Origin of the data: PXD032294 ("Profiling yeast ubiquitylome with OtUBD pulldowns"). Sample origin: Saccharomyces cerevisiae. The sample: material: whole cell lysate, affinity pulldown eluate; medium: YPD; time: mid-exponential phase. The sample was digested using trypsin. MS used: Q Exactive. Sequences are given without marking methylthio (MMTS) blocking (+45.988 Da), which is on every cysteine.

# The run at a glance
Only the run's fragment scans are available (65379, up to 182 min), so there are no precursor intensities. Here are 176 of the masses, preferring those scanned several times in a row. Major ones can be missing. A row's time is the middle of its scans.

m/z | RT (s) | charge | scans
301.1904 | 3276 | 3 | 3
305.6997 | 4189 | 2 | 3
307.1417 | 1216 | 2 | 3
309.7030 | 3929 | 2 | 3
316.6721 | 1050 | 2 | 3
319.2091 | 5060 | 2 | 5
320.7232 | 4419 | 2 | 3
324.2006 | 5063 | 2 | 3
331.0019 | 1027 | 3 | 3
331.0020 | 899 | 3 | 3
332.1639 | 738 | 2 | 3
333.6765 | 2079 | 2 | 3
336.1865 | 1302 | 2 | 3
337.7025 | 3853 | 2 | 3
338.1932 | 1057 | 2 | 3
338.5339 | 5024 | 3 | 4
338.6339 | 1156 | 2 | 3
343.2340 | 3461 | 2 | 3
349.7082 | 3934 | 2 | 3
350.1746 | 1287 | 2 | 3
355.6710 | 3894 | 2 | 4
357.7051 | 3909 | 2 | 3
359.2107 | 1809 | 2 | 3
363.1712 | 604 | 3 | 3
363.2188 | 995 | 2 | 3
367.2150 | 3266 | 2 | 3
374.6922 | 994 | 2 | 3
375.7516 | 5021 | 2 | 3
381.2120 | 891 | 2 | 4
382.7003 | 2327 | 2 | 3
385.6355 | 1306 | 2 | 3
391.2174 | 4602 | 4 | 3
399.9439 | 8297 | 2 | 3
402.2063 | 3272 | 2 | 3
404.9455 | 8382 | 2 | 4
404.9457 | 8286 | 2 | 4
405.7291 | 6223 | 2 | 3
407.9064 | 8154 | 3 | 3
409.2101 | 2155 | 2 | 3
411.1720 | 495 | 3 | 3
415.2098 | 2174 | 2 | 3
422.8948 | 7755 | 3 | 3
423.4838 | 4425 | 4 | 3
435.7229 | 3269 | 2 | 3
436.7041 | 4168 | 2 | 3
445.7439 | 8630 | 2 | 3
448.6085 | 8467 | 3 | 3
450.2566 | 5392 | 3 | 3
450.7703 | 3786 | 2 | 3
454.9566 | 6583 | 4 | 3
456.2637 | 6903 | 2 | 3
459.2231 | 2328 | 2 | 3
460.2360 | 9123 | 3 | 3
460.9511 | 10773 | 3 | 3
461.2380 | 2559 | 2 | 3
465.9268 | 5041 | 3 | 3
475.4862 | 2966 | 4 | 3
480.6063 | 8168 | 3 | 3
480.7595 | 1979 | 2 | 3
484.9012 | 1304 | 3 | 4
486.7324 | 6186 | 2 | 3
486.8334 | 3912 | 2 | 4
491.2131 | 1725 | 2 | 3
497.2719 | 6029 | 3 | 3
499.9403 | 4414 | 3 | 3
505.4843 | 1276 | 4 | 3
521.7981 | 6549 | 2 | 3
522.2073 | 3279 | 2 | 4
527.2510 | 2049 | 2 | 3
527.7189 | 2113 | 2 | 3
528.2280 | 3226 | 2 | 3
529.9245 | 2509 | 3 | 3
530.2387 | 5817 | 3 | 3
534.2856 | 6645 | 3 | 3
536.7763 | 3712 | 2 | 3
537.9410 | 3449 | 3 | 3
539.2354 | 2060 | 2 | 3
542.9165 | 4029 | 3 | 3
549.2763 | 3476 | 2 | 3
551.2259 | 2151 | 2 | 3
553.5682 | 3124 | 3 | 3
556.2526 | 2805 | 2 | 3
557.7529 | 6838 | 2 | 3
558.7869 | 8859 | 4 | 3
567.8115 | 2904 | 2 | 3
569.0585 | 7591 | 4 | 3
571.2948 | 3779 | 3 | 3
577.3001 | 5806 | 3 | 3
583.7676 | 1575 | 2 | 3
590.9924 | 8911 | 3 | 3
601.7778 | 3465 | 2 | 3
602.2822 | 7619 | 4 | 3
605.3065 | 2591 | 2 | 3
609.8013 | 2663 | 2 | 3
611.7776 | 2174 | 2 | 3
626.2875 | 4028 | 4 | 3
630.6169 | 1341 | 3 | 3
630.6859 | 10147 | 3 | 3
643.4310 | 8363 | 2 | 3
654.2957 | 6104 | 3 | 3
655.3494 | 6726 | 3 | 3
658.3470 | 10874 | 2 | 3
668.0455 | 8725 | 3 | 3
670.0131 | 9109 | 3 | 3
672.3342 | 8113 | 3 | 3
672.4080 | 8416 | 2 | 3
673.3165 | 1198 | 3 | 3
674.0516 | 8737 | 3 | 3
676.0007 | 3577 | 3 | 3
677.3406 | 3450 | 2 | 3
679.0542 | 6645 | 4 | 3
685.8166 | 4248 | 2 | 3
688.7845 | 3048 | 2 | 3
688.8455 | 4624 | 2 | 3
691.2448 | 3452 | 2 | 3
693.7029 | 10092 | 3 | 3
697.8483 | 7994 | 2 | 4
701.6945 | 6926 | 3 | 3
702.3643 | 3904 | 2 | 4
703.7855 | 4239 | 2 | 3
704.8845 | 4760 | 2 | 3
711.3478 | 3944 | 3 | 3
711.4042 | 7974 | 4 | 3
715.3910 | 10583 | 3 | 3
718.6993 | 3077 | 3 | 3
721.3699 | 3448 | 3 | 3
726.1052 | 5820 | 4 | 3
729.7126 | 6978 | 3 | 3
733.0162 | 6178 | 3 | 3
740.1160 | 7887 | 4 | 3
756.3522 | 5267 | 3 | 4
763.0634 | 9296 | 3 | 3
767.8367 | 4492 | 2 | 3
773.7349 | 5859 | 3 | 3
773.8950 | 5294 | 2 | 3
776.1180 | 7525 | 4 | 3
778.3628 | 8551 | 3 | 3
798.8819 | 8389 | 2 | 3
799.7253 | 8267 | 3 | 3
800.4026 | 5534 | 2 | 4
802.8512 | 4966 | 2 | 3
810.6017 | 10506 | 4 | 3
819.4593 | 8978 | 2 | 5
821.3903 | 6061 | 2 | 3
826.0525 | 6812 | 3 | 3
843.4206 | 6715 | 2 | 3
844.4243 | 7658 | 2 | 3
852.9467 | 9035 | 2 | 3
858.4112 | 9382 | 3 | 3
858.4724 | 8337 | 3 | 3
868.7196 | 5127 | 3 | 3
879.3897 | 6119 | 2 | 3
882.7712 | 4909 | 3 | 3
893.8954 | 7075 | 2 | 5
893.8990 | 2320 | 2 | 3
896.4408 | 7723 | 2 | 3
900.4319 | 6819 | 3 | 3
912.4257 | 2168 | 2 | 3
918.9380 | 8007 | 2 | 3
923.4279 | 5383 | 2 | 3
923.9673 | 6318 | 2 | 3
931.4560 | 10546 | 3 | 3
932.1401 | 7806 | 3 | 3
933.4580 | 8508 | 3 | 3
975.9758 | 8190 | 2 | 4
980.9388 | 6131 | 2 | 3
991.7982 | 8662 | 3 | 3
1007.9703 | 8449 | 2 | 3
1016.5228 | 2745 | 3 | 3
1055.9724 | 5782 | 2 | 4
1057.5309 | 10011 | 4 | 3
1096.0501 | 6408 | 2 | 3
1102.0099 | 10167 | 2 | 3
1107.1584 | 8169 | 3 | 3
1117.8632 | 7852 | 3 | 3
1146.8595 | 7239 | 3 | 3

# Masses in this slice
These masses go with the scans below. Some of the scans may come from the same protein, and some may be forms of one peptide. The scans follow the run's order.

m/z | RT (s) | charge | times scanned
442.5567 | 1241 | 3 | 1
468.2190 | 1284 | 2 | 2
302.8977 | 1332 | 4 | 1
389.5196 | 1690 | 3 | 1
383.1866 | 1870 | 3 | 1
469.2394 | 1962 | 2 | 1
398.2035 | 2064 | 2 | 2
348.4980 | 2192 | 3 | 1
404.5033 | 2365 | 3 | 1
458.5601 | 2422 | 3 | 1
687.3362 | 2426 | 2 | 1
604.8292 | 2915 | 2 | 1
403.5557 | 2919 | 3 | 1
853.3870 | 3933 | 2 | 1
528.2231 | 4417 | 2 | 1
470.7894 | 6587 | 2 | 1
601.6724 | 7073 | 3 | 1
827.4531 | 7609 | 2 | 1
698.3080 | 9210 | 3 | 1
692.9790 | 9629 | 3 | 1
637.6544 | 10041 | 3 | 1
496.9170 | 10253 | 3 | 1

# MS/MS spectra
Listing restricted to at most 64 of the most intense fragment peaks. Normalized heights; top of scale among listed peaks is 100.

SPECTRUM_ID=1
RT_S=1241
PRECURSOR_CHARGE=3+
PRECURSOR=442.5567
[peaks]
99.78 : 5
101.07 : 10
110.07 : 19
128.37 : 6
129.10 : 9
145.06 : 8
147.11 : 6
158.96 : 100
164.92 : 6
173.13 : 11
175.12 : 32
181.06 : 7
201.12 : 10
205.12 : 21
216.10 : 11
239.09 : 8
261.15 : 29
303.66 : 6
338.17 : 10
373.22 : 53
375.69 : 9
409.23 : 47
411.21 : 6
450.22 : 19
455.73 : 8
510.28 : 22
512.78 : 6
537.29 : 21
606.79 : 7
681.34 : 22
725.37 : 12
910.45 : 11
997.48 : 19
Sequences that fit: {"ISQSGQSQHPTR": "99%"}
Matched peaks: 373.22 = y3 | 175.12 = y1 | 510.28 = y4 | 110.07 = immonium H | 997.48 = y9 | 725.37 = y6 | 173.13 = a2 | 910.45 = y8 | 201.12 = b2 | 101.07 = immonium Q | 455.73 = y8^2+ | 606.79 = y11^2+

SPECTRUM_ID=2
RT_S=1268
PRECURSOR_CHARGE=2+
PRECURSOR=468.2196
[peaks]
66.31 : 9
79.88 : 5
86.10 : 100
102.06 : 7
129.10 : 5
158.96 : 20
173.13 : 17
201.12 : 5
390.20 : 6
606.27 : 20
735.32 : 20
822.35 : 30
Sequences that fit: {"LSESENEK": "99%"}
Matched peaks: 86.10 = immonium L/I | 822.35 = y7 | 735.32 = y6 | 606.27 = y5 | 173.13 = a2 | 102.06 = immonium E | 390.20 = y3 | 201.12 = b2 | 129.10 = y1-H2O

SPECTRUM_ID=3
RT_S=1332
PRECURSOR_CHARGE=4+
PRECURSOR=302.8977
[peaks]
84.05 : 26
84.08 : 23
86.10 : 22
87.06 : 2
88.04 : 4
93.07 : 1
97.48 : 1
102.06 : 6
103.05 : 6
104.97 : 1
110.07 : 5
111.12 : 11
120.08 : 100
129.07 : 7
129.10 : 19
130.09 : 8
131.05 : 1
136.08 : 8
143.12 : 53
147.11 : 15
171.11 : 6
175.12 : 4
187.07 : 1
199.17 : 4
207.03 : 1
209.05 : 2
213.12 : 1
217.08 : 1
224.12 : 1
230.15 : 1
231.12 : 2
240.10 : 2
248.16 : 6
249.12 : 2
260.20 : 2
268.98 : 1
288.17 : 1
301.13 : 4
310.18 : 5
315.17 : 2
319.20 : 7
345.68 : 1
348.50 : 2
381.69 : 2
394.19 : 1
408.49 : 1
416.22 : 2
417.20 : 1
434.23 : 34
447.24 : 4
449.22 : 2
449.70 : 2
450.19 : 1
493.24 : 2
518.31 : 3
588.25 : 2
Sequences that fit: {"FEQNDKHYK": "99%"}
Matched peaks: 120.08 = immonium F | 84.05 = immonium E-H2O | 84.08 = immonium K-NH3 | 129.10 = y1-H2O | 147.11 = y1 | 130.09 = y1-NH3 | 136.08 = immonium Y | 102.06 = immonium E | 310.18 = y2 | 110.07 = immonium H | 88.04 = immonium D | 447.24 = y3 | 87.06 = immonium N | 249.12 = a2 | 288.17 = y4^2+ | 345.68 = y5^2+ | 394.19 = y6-NH3^2+ | 224.12 = y3^2+

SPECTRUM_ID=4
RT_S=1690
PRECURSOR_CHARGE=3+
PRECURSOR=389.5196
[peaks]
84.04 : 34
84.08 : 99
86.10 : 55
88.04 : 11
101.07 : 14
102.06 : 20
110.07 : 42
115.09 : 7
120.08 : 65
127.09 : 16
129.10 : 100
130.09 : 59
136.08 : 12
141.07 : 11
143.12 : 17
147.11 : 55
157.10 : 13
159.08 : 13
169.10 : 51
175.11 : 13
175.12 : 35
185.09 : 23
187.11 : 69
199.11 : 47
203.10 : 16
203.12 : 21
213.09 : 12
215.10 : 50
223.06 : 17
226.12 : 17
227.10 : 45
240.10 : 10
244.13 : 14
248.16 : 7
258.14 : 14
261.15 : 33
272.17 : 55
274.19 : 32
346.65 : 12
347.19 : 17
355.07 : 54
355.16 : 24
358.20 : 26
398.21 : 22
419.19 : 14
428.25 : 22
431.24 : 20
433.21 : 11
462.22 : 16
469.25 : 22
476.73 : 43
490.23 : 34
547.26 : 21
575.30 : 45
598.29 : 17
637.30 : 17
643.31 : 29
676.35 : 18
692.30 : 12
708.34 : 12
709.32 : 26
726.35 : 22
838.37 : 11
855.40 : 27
Sequences that fit: {"VDPEQEAHNK": "99%"}
Matched peaks: 129.10 = y1-H2O | 84.08 = immonium K-NH3 | 187.11 = a2 | 130.09 = y1-NH3 | 147.11 = y1 | 215.10 = b2 | 476.73 = y8^2+ | 110.07 = immonium H | 84.04 = immonium E-H2O | 261.15 = y2 | 855.40 = y7 | 709.32 = y6-NH3 | 355.16 = int. PEQ | 398.21 = y3 | 726.35 = y6 | 469.25 = y4 | 102.06 = immonium E | 598.29 = y5 | 101.07 = immonium Q | 419.19 = y7-H2O^2+ | 244.13 = y2-NH3 | 692.30 = int. PEQEAH | 708.34 = y6-H2O | 838.37 = y7-NH3 | 88.04 = immonium D

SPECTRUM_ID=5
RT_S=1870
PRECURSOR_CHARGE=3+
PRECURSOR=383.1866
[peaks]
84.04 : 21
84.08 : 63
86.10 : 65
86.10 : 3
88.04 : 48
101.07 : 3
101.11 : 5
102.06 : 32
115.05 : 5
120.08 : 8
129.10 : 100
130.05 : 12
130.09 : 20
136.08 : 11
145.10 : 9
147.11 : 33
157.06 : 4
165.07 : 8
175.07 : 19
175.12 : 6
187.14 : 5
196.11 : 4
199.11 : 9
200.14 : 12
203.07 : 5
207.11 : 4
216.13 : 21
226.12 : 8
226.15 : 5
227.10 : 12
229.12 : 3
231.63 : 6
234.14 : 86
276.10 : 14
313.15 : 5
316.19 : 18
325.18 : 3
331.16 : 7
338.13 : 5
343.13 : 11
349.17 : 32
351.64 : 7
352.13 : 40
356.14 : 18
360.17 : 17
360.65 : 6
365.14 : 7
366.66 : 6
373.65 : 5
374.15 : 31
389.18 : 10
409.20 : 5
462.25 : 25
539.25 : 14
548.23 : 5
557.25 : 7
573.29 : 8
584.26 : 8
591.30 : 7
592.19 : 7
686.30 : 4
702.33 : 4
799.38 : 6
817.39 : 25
Sequences that fit: {"DSKPEELDSK": "99%"}
Matched peaks: 129.10 = y1-H2O | 234.14 = y2 | 86.10 = immonium L/I | 84.08 = immonium K-NH3 | 88.04 = a1 | 147.11 = y1 | 349.17 = y3 | 102.06 = immonium E | 462.25 = y4 | 817.39 = y7 | 84.04 = immonium E-H2O | 216.13 = y2-H2O | 130.09 = y1-NH3 | 175.07 = a2 | 356.14 = int. PEE | 539.25 = b5-H2O | 227.10 = int. PE | 199.11 = int. PE-CO | 584.26 = int. PEELD | 573.29 = y5-H2O | 331.16 = b3 | 591.30 = y5 | 557.25 = b5 | 231.63 = y4^2+ | 799.38 = b7 | 203.07 = b2 | 313.15 = b3-H2O | 101.11 = immonium K | 226.15 = int. KP | 338.13 = int. PEE-H2O | 409.20 = y7^2+ | 686.30 = b6 | 702.33 = y6-H2O | 229.12 = int. LD

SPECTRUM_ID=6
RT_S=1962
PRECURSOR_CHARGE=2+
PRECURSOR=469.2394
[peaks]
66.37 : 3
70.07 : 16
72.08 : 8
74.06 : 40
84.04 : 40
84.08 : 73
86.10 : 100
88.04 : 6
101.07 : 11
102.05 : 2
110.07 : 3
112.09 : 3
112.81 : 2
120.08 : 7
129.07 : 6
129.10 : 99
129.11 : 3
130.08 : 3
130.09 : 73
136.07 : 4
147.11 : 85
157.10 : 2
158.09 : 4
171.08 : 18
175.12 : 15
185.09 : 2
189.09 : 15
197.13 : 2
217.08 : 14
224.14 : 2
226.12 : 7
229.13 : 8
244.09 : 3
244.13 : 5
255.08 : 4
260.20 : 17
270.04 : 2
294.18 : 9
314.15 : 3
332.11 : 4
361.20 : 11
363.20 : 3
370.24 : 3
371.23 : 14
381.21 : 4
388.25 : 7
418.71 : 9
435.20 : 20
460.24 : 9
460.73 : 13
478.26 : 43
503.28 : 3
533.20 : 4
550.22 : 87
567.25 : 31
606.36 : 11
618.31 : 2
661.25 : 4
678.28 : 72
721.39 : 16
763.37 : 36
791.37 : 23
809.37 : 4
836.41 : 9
Sequences that fit: {"RYDDQLK": "99%"}
Matched peaks: 86.10 = immonium L/I | 129.10 = y1-H2O | 550.22 = b4 | 147.11 = y1 | 84.08 = immonium K-NH3 | 130.09 = y1-NH3 | 678.28 = b5 | 84.04 = immonium Q-NH3 | 763.37 = a6 | 791.37 = b6 | 435.20 = b3 | 260.20 = y2 | 371.23 = y3-NH3 | 460.73 = precursor-NH3^2+ | 101.07 = immonium Q | 388.25 = y3 | 88.04 = immonium D | 661.25 = b5-NH3 | 136.07 = immonium Y | 533.20 = b4-NH3 | 112.09 = immonium R-NH3 | 503.28 = y4 | 129.11 = a1 | 370.24 = y3-H2O | 244.09 = int. DQ | 618.31 = y5

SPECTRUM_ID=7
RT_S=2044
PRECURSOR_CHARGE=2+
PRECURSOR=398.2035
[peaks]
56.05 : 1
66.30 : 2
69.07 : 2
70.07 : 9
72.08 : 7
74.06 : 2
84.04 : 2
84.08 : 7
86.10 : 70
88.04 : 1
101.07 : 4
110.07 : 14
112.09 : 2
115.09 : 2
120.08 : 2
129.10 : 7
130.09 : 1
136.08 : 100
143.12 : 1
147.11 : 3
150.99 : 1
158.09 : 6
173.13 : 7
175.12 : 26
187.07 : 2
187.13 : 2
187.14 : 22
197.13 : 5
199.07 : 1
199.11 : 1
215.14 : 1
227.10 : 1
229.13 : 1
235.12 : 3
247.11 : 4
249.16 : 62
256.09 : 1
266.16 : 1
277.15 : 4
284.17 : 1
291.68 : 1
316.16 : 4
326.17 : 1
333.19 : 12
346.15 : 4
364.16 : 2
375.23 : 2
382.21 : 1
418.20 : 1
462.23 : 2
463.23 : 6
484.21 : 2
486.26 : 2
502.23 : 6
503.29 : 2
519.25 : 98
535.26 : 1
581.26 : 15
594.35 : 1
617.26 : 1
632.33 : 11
Sequences that fit: {"YIGESAR": "99%"}
Matched peaks: 136.08 = immonium Y | 519.25 = y5 | 86.10 = immonium L/I | 249.16 = a2 | 175.12 = y1 | 333.19 = y3 | 632.33 = y6 | 158.09 = y1-NH3 | 502.23 = y5-NH3 | 277.15 = b2 | 316.16 = b3-H2O | 84.04 = immonium E-H2O | 112.09 = immonium R-NH3 | 462.23 = y4 | 187.07 = int. GE | 229.13 = y2-NH3

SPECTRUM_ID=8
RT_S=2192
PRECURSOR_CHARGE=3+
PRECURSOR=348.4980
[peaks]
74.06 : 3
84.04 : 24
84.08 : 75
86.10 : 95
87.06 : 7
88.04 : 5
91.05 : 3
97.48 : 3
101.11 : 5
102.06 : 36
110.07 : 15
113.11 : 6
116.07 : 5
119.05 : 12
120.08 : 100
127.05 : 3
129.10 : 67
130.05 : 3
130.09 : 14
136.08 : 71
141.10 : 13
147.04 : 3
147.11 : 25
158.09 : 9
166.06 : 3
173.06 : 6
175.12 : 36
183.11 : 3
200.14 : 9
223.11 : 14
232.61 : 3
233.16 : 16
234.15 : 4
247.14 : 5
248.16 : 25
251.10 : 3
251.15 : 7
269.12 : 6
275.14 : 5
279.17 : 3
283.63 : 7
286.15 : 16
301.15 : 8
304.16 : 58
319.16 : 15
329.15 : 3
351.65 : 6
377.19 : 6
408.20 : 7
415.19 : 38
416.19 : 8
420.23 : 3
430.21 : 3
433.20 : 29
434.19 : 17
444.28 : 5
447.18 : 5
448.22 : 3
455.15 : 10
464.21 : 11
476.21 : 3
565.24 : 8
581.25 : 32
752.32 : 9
Sequences that fit: {"YKGDFEER": "99%"}
Matched peaks: 120.08 = immonium F | 84.08 = immonium K-NH3 | 136.08 = immonium Y | 304.16 = y2 | 415.19 = y3-H2O | 102.06 = immonium E | 175.12 = y1 | 433.20 = y3 | 84.04 = immonium E-H2O | 286.15 = y2-H2O | 464.21 = b4 | 752.32 = y6 | 158.09 = y1-NH3 | 301.15 = int. KGD | 101.11 = immonium K | 275.14 = b2-NH3 | 447.18 = b4-NH3 | 88.04 = immonium D | 232.61 = b4^2+ | 448.22 = int. KGDF

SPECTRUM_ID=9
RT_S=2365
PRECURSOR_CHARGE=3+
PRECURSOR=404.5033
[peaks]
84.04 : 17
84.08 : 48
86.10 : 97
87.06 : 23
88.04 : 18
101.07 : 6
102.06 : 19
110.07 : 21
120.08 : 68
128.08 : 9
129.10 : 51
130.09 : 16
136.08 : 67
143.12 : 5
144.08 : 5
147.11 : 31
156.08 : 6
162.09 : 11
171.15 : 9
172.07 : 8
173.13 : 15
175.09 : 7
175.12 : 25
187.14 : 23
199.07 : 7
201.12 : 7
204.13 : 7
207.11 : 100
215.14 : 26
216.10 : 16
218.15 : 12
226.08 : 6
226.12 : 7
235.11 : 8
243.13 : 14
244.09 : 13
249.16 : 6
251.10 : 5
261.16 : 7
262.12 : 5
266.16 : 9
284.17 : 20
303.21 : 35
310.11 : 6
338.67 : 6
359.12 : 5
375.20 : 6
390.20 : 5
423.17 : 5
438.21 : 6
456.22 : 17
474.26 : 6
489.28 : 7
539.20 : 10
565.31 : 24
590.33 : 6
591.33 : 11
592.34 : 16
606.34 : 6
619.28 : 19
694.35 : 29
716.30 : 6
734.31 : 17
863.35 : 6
Sequences that fit: {"SFNEDYGDHK": "99%"}
Matched peaks: 207.11 = a2 | 120.08 = immonium F | 136.08 = immonium Y | 129.10 = y1-H2O | 84.08 = immonium K-NH3 | 147.11 = y1 | 87.06 = immonium N | 110.07 = immonium H | 284.17 = y2 | 619.28 = y5 | 102.06 = immonium E | 88.04 = immonium D | 84.04 = immonium E-H2O | 734.31 = y6 | 456.22 = y4 | 130.09 = y1-NH3 | 266.16 = y2-H2O | 235.11 = b2 | 310.11 = int. GDH | 863.35 = y7 | 438.21 = y4-H2O | 716.30 = y6-H2O | 359.12 = int. NED | 423.17 = y7-H2O^2+

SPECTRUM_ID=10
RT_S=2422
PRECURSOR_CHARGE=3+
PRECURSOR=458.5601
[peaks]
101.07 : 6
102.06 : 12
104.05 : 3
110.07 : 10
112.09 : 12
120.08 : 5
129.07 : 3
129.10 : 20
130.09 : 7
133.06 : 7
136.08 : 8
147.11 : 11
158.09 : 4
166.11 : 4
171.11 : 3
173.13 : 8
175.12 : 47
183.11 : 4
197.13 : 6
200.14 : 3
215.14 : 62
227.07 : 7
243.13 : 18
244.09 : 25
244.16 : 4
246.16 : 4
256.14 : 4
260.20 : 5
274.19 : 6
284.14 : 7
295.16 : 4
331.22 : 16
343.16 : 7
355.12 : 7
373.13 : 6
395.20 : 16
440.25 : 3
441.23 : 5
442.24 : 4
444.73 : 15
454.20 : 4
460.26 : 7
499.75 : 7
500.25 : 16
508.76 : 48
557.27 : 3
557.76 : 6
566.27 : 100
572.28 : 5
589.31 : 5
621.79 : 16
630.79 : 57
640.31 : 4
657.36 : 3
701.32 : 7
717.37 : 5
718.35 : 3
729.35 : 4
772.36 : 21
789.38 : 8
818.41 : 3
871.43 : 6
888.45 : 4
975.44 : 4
Sequences that fit: {"LEDQVAEEERR": "99%"}
Matched peaks: 566.27 = y9^2+ | 215.14 = a2 | 630.79 = y10^2+ | 508.76 = y8^2+ | 175.12 = y1 | 244.09 = int. DQ | 772.36 = y6-NH3 | 243.13 = b2 | 500.25 = y8-NH3^2+ | 331.22 = y2 | 395.20 = y6^2+ | 621.79 = y10-H2O^2+ | 444.73 = y7^2+ | 112.09 = immonium R-NH3 | 102.06 = immonium E | 789.38 = y6 | 460.26 = y3 | 355.12 = int. EDQ-H2O | 701.32 = y5-NH3 | 499.75 = y8-H2O^2+ | 343.16 = int. DQV | 373.13 = int. EDQ | 871.43 = y7-NH3 | 101.07 = immonium Q | 557.76 = y9-NH3^2+ | 589.31 = y4 | 572.28 = y4-NH3 | 166.11 = y2^2+ | 158.09 = y1-NH3 | 888.45 = y7 | 295.16 = y4^2+ | 171.11 = int. VA | 557.27 = y9-H2O^2+ | 718.35 = y5

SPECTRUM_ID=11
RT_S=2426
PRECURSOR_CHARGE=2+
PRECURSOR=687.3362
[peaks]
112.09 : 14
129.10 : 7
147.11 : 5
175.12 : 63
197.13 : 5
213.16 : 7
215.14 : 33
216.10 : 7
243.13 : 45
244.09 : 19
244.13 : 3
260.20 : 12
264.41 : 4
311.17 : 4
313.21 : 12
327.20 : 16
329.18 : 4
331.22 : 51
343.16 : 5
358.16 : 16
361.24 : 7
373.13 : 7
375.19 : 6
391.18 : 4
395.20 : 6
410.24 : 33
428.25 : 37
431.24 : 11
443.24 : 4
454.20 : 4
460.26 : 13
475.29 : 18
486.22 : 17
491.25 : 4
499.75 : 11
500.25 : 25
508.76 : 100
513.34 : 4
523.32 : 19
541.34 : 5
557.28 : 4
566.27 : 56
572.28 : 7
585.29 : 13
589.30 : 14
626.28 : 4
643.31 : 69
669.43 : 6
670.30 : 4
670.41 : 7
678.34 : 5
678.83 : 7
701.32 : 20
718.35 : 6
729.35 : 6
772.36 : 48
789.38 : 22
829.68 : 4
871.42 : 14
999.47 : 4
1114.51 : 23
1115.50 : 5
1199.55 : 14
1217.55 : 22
Same neutral mass as scan 10, in a different charge state and at about the same time. Shared peaks include scan 10's y2, y3, y4, y5, y6, y6^2+, y8^2+ and y9^2+.
Sequences that fit: {"LEDQVAEEERR": "99%"}
Matched peaks: 508.76 = y8^2+ | 175.12 = y1 | 566.27 = y9^2+ | 331.22 = y2 | 772.36 = y6-NH3 | 243.13 = b2 | 215.14 = a2 | 500.25 = y8-NH3^2+ | 1114.51 = y9-NH3 | 789.38 = y6 | 701.32 = y5-NH3 | 244.09 = int. DQ | 486.22 = b4 | 358.16 = b3 | 1199.55 = b10 | 112.09 = immonium R-NH3 | 589.30 = y4 | 871.42 = y7-NH3 | 585.29 = b5 | 460.26 = y3 | 313.21 = y2-H2O | 499.75 = y8-H2O^2+ | 572.28 = y4-NH3 | 216.10 = int. DQ-CO | 373.13 = int. EDQ | 718.35 = y5 | 395.20 = y6^2+ | 443.24 = y3-NH3

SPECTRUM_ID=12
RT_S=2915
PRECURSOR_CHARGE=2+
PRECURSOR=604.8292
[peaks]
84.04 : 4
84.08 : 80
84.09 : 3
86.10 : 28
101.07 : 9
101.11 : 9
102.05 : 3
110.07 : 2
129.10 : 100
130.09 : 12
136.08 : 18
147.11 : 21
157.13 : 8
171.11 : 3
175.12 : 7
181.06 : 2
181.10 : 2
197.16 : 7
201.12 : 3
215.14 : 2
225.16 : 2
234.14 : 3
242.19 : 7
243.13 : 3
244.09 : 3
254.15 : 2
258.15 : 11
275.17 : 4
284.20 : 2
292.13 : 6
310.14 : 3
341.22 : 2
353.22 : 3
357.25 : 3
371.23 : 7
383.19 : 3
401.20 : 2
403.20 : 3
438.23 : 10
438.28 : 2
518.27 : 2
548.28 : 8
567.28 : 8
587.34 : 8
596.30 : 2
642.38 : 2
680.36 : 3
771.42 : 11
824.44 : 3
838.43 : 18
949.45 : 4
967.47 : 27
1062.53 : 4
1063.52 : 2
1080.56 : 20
Sequences that fit: {"KLEGTIEYQK": "99%"}
Matched peaks: 129.10 = y1-H2O | 84.08 = immonium K-NH3 | 86.10 = immonium L/I | 967.47 = y8 | 147.11 = y1 | 1080.56 = y9 | 136.08 = immonium Y | 838.43 = y7 | 130.09 = y1-NH3 | 771.42 = b7 | 258.15 = y2-NH3 | 438.23 = y3 | 101.07 = immonium Q | 101.11 = a1 | 567.28 = y4 | 371.23 = b3 | 242.19 = b2 | 292.13 = int. YQ | 949.45 = y8-H2O | 275.17 = y2 | 84.04 = immonium E-H2O | 353.22 = b3-H2O | 680.36 = y5 | 102.05 = immonium E | 243.13 = int. LE | 642.38 = b6 | 215.14 = int. TI | 225.16 = b2-NH3 | 401.20 = int. LEGT

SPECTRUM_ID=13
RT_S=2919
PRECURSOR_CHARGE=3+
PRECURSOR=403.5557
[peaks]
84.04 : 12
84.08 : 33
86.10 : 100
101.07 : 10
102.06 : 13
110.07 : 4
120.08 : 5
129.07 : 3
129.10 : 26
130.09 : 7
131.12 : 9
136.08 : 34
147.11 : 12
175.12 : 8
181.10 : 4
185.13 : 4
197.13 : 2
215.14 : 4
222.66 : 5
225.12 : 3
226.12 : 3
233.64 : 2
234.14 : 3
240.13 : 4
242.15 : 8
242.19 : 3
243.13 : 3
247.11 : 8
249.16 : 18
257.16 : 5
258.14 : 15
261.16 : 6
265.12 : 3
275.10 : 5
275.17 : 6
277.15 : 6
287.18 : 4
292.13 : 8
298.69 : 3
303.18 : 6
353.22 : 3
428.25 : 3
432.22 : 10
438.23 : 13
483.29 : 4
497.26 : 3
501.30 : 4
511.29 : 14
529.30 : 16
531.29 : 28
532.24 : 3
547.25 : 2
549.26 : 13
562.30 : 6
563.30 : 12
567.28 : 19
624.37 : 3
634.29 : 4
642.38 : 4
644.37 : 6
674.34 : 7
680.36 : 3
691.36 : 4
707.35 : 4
The same neutral mass as scan 12, in a different charge state and at about the same time. Recurring here: that scan's b2, b6, y1, y2, y3, y4 and y5.
Sequences that fit: {"KLEGTIEYQK": "99%"}
Matched peaks: 86.10 = immonium L/I | 136.08 = immonium Y | 84.08 = immonium K-NH3 | 129.10 = y1-H2O | 567.28 = y4 | 529.30 = b5 | 258.14 = y2-NH3 | 511.29 = b5-H2O | 102.06 = immonium E | 438.23 = y3 | 549.26 = y4-H2O | 147.11 = y1 | 84.04 = immonium E-H2O | 101.07 = immonium Q | 292.13 = int. YQ | 130.09 = y1-NH3 | 275.17 = y2 | 257.16 = y2-H2O | 215.14 = int. TI | 642.38 = b6 | 501.30 = a5 | 225.12 = int. LE-H2O | 624.37 = b6-H2O | 428.25 = b4 | 243.13 = int. LE | 242.19 = b2 | 680.36 = y5 | 353.22 = b3-H2O | 197.13 = int. TI-H2O
Likely also present: YLVEAGR [z=2] - 175.12 = y1 | 277.15 = b2 | 303.18 = y3 | 432.22 = y4 | 531.29 = y5 | 644.37 = y6

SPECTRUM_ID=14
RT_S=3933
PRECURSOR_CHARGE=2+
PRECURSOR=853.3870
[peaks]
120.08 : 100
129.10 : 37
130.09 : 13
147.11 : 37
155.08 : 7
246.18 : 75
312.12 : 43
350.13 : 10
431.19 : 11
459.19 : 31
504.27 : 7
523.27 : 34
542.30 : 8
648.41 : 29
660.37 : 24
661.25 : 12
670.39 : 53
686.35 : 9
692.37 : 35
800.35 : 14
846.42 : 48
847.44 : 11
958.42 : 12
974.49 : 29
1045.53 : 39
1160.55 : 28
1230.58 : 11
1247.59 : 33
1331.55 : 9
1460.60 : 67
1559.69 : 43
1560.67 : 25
Sequences that fit: {"(pyro)-QAEFSDAQGEREEVK": "99%"}
Matched peaks: 120.08 = immonium F | 246.18 = y2 | 1460.60 = b13 | 846.42 = y7 | 1559.69 = b14 | 312.12 = b3 | 1045.53 = y9 | 129.10 = y1-H2O | 147.11 = y1 | 523.27 = y9^2+ | 1247.59 = y11 | 459.19 = b4 | 974.49 = y8 | 1160.55 = y10 | 660.37 = y5 | 130.09 = y1-NH3 | 661.25 = b6 | 431.19 = a4 | 1230.58 = y11-NH3 | 350.13 = int. FSD | 1331.55 = b12 | 504.27 = y4 | 155.08 = a2

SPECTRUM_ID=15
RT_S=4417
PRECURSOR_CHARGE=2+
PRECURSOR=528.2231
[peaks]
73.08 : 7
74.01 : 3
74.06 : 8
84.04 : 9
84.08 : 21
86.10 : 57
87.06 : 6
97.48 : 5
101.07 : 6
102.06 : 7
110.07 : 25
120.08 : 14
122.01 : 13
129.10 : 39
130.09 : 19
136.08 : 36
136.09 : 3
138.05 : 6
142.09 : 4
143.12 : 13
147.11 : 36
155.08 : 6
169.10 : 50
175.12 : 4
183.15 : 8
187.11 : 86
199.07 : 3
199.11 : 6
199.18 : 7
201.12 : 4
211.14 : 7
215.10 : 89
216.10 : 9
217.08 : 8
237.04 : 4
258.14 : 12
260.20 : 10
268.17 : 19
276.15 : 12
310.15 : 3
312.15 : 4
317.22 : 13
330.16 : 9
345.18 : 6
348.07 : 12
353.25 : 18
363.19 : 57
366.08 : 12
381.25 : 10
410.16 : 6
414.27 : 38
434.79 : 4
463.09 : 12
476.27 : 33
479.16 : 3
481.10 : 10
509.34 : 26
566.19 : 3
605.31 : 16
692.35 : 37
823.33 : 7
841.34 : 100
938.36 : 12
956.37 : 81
Sequences that fit: {"VDCSELSEK": "99%"}
Matched peaks: 841.34 = y7 | 215.10 = b2 | 187.11 = a2 | 956.37 = y8 | 86.10 = immonium L/I | 363.19 = y3 | 129.10 = y1-H2O | 692.35 = y6 | 147.11 = y1 | 476.27 = y4 | 84.08 = immonium K-NH3 | 130.09 = y1-NH3 | 605.31 = y5 | 938.36 = y8-H2O | 258.14 = y2-H2O | 366.08 = int. CSE | 276.15 = y2 | 348.07 = int. CSE-H2O | 481.10 = int. DCSE | 84.04 = immonium E-H2O | 330.16 = int. SEL | 217.08 = int. SE | 823.33 = y7-H2O | 102.06 = immonium E | 345.18 = y3-H2O | 312.15 = int. SEL-H2O | 201.12 = int. LS | 237.04 = int. CS | 479.16 = int. CSEL | 199.07 = int. SE-H2O

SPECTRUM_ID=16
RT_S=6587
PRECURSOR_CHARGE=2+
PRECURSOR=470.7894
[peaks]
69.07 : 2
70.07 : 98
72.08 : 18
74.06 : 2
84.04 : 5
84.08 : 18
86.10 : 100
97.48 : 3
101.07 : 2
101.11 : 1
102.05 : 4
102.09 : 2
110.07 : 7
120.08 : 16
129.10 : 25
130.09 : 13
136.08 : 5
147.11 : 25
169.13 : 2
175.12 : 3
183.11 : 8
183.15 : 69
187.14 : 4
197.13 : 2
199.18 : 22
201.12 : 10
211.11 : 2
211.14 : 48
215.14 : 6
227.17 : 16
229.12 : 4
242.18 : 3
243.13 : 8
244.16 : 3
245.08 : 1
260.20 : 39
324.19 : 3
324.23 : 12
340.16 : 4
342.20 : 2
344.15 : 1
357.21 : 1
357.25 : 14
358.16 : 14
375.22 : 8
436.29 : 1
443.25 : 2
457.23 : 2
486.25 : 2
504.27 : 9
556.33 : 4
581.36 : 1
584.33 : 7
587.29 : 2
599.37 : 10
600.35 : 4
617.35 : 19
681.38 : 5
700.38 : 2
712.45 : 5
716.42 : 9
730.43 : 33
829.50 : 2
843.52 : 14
Sequences that fit: {"PLIIEDLK": "90%", "EVIELPLK": "5%"}
The fragments do not clearly separate these candidates.
Matched peaks (best match): 86.10 = immonium L/I | 70.07 = immonium P | 183.15 = a2 | 211.14 = b2 | 260.20 = y2 | 730.43 = y6 | 129.10 = y1-H2O | 147.11 = y1 | 199.18 = int. LI-CO | 617.35 = y5 | 84.08 = immonium K-NH3 | 227.17 = int. LI | 843.52 = y7 | 358.16 = int. IED | 130.09 = y1-NH3 | 324.23 = b3 | 201.12 = int. DL-CO | 504.27 = y4 | 243.13 = int. IE | 375.22 = y3 | 215.14 = int. IE-CO | 681.38 = b6 | 84.04 = immonium E-H2O | 229.12 = int. DL | 102.05 = immonium E | 242.18 = y2-H2O | 486.25 = y4-H2O | 245.08 = int. ED | 101.11 = immonium K | 357.21 = y3-H2O

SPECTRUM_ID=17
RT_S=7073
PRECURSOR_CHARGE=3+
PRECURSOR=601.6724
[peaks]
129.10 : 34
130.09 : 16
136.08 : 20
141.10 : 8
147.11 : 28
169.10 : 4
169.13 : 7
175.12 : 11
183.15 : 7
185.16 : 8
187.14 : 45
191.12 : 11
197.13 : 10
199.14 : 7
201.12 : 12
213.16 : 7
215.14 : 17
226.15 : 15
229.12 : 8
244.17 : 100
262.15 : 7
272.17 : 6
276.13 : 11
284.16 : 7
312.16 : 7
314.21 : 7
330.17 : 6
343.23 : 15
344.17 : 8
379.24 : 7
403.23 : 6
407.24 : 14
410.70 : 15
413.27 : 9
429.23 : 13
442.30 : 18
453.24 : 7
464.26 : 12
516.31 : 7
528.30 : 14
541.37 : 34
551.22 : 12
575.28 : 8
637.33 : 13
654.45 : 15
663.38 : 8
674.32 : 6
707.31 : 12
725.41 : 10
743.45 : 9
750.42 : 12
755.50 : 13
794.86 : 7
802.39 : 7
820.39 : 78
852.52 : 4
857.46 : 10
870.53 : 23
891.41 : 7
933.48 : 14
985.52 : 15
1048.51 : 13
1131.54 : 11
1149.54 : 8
Sequences that fit: {"LGVHGPGSDIDTLVVVPK": "99%"}
Matched peaks: 244.17 = y2 | 820.39 = b9 | 187.14 = int. TL-CO | 129.10 = y1-H2O | 541.37 = y5 | 147.11 = y1 | 870.53 = y8 | 442.30 = y4 | 215.14 = int. TL | 130.09 = y1-NH3 | 654.45 = y6 | 343.23 = y3 | 410.70 = b9^2+ | 226.15 = y2-H2O | 407.24 = b4 | 933.48 = b10 | 755.50 = y7 | 1048.51 = b11 | 429.23 = int. DTLV | 201.12 = int. DI-CO | 464.26 = b5 | 1131.54 = b12-H2O | 197.13 = int. VP | 413.27 = int. TLVV | 229.12 = int. DI | 185.16 = int. LV-CO | 1149.54 = b12 | 575.28 = b12^2+ | 312.16 = int. IDT-H2O | 379.24 = a4 | 199.14 = int. VV | 314.21 = int. TLV | 213.16 = int. LV | 169.13 = int. VP-CO | 802.39 = b9-H2O | 330.17 = int. IDT | 852.52 = y8-H2O

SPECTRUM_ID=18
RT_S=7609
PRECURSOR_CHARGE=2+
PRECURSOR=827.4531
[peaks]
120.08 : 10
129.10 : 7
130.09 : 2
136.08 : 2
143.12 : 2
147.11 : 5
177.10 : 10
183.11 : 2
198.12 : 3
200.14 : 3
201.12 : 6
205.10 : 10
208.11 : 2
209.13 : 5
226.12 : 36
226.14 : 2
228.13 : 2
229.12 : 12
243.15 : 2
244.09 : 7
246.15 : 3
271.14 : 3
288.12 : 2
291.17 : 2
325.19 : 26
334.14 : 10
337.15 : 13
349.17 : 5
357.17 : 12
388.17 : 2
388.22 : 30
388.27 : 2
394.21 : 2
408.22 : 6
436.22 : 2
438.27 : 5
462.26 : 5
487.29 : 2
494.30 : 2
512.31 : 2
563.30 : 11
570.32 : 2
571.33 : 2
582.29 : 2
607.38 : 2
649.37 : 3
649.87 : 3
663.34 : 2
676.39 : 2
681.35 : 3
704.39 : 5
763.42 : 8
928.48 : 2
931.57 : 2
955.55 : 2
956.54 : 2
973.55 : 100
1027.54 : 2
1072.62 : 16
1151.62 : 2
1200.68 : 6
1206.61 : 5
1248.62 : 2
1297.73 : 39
Sequences that fit: {"LDQPQVPLSLTLSDK": "99%"}
Matched peaks: 973.55 = y9 | 1297.73 = y12 | 226.12 = int. QP | 325.19 = int. PQV | 1072.62 = y10 | 357.17 = b3 | 229.12 = b2 | 563.30 = y5 | 763.42 = y7 | 129.10 = y1-H2O | 244.09 = int. DQ | 201.12 = a2 | 1200.68 = y11 | 147.11 = y1 | 704.39 = y13-H2O^2+ | 462.26 = y4 | 438.27 = int. QVPL | 349.17 = y3 | 200.14 = int. QV-CO | 649.37 = y12^2+ | 198.12 = int. QP-CO | 681.35 = b6 | 955.55 = y9-H2O | 582.29 = b5 | 676.39 = y6 | 436.22 = b4-H2O | 228.13 = int. QV | 512.31 = int. PLSLT | 487.29 = y9^2+ | 130.09 = y1-NH3 | 663.34 = b6-H2O | 956.54 = y9-NH3

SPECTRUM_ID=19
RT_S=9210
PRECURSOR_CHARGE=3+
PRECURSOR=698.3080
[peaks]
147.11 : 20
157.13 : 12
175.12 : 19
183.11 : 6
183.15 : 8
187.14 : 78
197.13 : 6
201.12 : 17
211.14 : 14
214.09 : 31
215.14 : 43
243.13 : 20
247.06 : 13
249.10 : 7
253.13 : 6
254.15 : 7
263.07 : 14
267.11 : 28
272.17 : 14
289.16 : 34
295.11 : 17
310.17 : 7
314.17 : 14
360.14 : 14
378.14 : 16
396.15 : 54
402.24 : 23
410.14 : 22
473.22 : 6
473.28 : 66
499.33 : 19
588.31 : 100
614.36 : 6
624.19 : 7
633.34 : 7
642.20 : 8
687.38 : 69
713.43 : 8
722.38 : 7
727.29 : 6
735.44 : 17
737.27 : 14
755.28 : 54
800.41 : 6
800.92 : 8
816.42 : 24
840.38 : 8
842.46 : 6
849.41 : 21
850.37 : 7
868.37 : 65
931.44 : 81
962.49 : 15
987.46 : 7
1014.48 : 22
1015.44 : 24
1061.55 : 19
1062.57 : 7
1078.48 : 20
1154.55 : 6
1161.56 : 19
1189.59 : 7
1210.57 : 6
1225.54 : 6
Sequences that fit: {"EHEPCIIFM(ox)DEVDAIGGR": "99%"}
Matched peaks: 588.31 = y6 | 931.44 = y9 | 687.38 = y7 | 473.28 = y5 | 868.37 = b7 | 396.15 = b3 | 755.28 = b6 | 289.16 = y3 | 267.11 = b2 | 816.42 = y8 | 1015.44 = b8 | 402.24 = y4 | 410.14 = int. FM(ox)D | 1014.48 = y10-CH4SO | 1078.48 = y10 | 175.12 = y1 | 295.11 = int. FM(ox) | 378.14 = b6^2+ | 263.07 = int. M(ox)D | 360.14 = int. PCI | 737.27 = b6-H2O | 247.06 = int. PC | 840.38 = y15-H2O^2+ | 642.20 = b5 | 624.19 = b5-H2O | 249.10 = b2-H2O | 850.37 = b7-H2O | 473.22 = int. PCII | 1225.54 = y11 | 727.29 = a6

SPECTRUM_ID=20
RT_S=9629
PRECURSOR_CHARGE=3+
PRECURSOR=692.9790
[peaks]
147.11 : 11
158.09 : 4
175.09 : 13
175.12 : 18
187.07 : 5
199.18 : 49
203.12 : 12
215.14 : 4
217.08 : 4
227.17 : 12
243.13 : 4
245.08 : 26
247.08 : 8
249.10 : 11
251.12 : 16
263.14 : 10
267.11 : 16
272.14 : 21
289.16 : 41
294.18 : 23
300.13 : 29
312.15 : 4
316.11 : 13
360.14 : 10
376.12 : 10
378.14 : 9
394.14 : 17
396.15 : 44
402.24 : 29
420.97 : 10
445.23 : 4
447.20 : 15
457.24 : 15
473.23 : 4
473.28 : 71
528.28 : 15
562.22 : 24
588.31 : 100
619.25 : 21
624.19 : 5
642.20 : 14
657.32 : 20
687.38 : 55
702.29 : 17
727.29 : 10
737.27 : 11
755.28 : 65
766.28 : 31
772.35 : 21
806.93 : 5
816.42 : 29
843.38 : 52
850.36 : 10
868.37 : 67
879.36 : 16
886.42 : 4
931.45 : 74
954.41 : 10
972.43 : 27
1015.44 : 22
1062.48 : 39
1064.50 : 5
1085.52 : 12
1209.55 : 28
Relative to scan 19, the neutral mass is about 15.99 Da lighter. The peaks in common include that scan's y1, y3, y4, y5, y6, y7, y8 and y9. Moved by the same mass: that scan's y10 to 1062.48, y11 to 1209.55.
Sequences that fit: {"EHEPCIIFMDEVDAIGGR": "99%"}
Matched peaks: 588.31 = y6 | 931.45 = y9 | 473.28 = y5 | 868.37 = b7 | 755.28 = b6 | 687.38 = y7 | 199.18 = int. II-CO | 396.15 = b3 | 289.16 = y3 | 1062.48 = y10 | 816.42 = y8 | 402.24 = y4 | 1209.55 = y11 | 245.08 = int. DE | 1015.44 = b8 | 272.14 = y3-NH3 | 175.12 = y1 | 394.14 = int. FMD | 267.11 = b2 | 642.20 = b5 | 227.17 = int. II | 737.27 = b6-H2O | 249.10 = b2-H2O | 850.36 = b7-H2O | 360.14 = int. PCI | 376.12 = int. MDE | 187.07 = int. DA | 624.19 = b5-H2O | 473.23 = int. PCII | 158.09 = y1-NH3 | 217.08 = int. DE-CO

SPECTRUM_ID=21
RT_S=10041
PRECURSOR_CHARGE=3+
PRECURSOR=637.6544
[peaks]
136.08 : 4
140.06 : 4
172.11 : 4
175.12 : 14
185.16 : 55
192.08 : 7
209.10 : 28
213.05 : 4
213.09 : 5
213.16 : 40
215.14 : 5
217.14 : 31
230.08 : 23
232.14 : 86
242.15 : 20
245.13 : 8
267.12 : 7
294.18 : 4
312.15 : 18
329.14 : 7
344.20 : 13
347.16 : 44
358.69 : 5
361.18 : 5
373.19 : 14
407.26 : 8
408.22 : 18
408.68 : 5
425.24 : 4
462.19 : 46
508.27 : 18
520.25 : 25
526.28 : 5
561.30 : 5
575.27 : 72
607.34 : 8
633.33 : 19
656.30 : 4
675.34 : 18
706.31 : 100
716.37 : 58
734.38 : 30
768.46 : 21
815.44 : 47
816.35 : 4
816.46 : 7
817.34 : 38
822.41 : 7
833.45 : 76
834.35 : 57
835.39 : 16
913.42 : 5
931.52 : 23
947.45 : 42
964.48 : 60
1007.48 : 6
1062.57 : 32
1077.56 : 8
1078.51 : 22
Sequences that fit: {"AHPDVLTVMLQMLDDGR": "99%"}
Matched peaks: 706.31 = y6 | 232.14 = y2 | 833.45 = b8 | 575.27 = y5 | 964.48 = b9 | 716.37 = b7-H2O | 185.16 = int. VL-CO | 815.44 = b8-H2O | 462.19 = y4 | 347.16 = y3 | 947.45 = y8 | 213.16 = int. VL | 817.34 = y7-NH3 | 217.14 = int. ML-CO | 734.38 = b7 | 209.10 = b2 | 520.25 = b5 | 1078.51 = y9 | 242.15 = int. LQ | 633.33 = b6 | 312.15 = int. PDV | 408.22 = b8-H2O^2+ | 175.12 = y1 | 373.19 = int. MLQ | 344.20 = int. VML | 245.13 = int. ML | 1077.56 = b10 | 526.28 = int. PDVLT | 215.14 = int. LT | 358.69 = b7-H2O^2+ | 408.68 = y7-H2O^2+ | 213.09 = int. PD | 425.24 = int. PDVL
Likely also present: DNVLEDAFNAFNSIGER [z=3] - 230.08 = b2 | 329.14 = b3 | 361.18 = y3 | 561.30 = y5 | 675.34 = y6 | 1007.48 = y9

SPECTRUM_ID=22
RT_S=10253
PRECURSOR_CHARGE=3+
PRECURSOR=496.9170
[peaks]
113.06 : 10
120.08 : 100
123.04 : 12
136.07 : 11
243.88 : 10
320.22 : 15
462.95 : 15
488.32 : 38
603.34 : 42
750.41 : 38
Sequences that fit: {"EDFFTVFDSLLR": "90%"}
Matched peaks: 120.08 = immonium F | 603.34 = y5 | 488.32 = y4 | 750.41 = y6

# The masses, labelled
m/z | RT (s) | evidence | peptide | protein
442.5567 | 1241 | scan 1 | ISQSGQSQHPTR | KIN2
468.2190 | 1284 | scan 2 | LSESENEK | HSP104
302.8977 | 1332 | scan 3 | FEQNDKHYK | HSP104
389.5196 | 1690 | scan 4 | VDPEQEAHNK | RPT4
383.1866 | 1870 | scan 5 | DSKPEELDSK | HSP104
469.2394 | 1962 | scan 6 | RYDDQLK | RPT4
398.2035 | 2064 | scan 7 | YIGESAR | RPT4
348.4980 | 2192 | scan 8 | YKGDFEER | HSP104
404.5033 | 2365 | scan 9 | SFNEDYGDHK | PAP1
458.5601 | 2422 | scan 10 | LEDQVAEEERR | HSP104
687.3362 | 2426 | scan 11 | LEDQVAEEERR | HSP104
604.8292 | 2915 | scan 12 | KLEGTIEYQK | RPT4
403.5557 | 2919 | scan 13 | KLEGTIEYQK | RPT4
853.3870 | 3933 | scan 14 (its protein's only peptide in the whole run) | (pyro)-QAEFSDAQGEREEVK | PHM6 (rests on one peptide)
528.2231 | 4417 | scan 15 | VDCSELSEK | HSP104
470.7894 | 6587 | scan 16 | PLIIEDLK | -
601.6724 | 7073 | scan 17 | LGVHGPGSDIDTLVVVPK | PAP1
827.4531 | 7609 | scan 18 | LDQPQVPLSLTLSDK | PAP1
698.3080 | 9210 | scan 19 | EHEPCIIFM(ox)DEVDAIGGR | RPT4
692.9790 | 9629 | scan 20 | EHEPCIIFMDEVDAIGGR | RPT4
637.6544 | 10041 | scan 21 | AHPDVLTVMLQMLDDGR | HSP104
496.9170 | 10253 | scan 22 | EDFFTVFDSLLR | PAP1

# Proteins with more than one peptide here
- Scans 2, 3, 5, 8, 10, 11, 15 and 21: 7 peptides of Heat shock protein 104 (HSP104, P31539). These scans cover residues 257-264, 408-417, 520-530, 561-568, 641-649, 691-707 and 795-803 of its 908 residues.
- Scans 4, 6, 7, 12, 13, 19 and 20: 5 peptides of 26S proteasome subunit RPT4 (RPT4, P53549). These scans cover residues 46-55, 69-75, 255-261, 272-289 and 427-436 of its 437 residues.
- Scans 9, 17, 18 and 22: 4 peptides of Poly(A) polymerase (PAP1, P29468). These scans cover residues 92-109, 114-125, 160-174 and 494-503 of its 568 residues.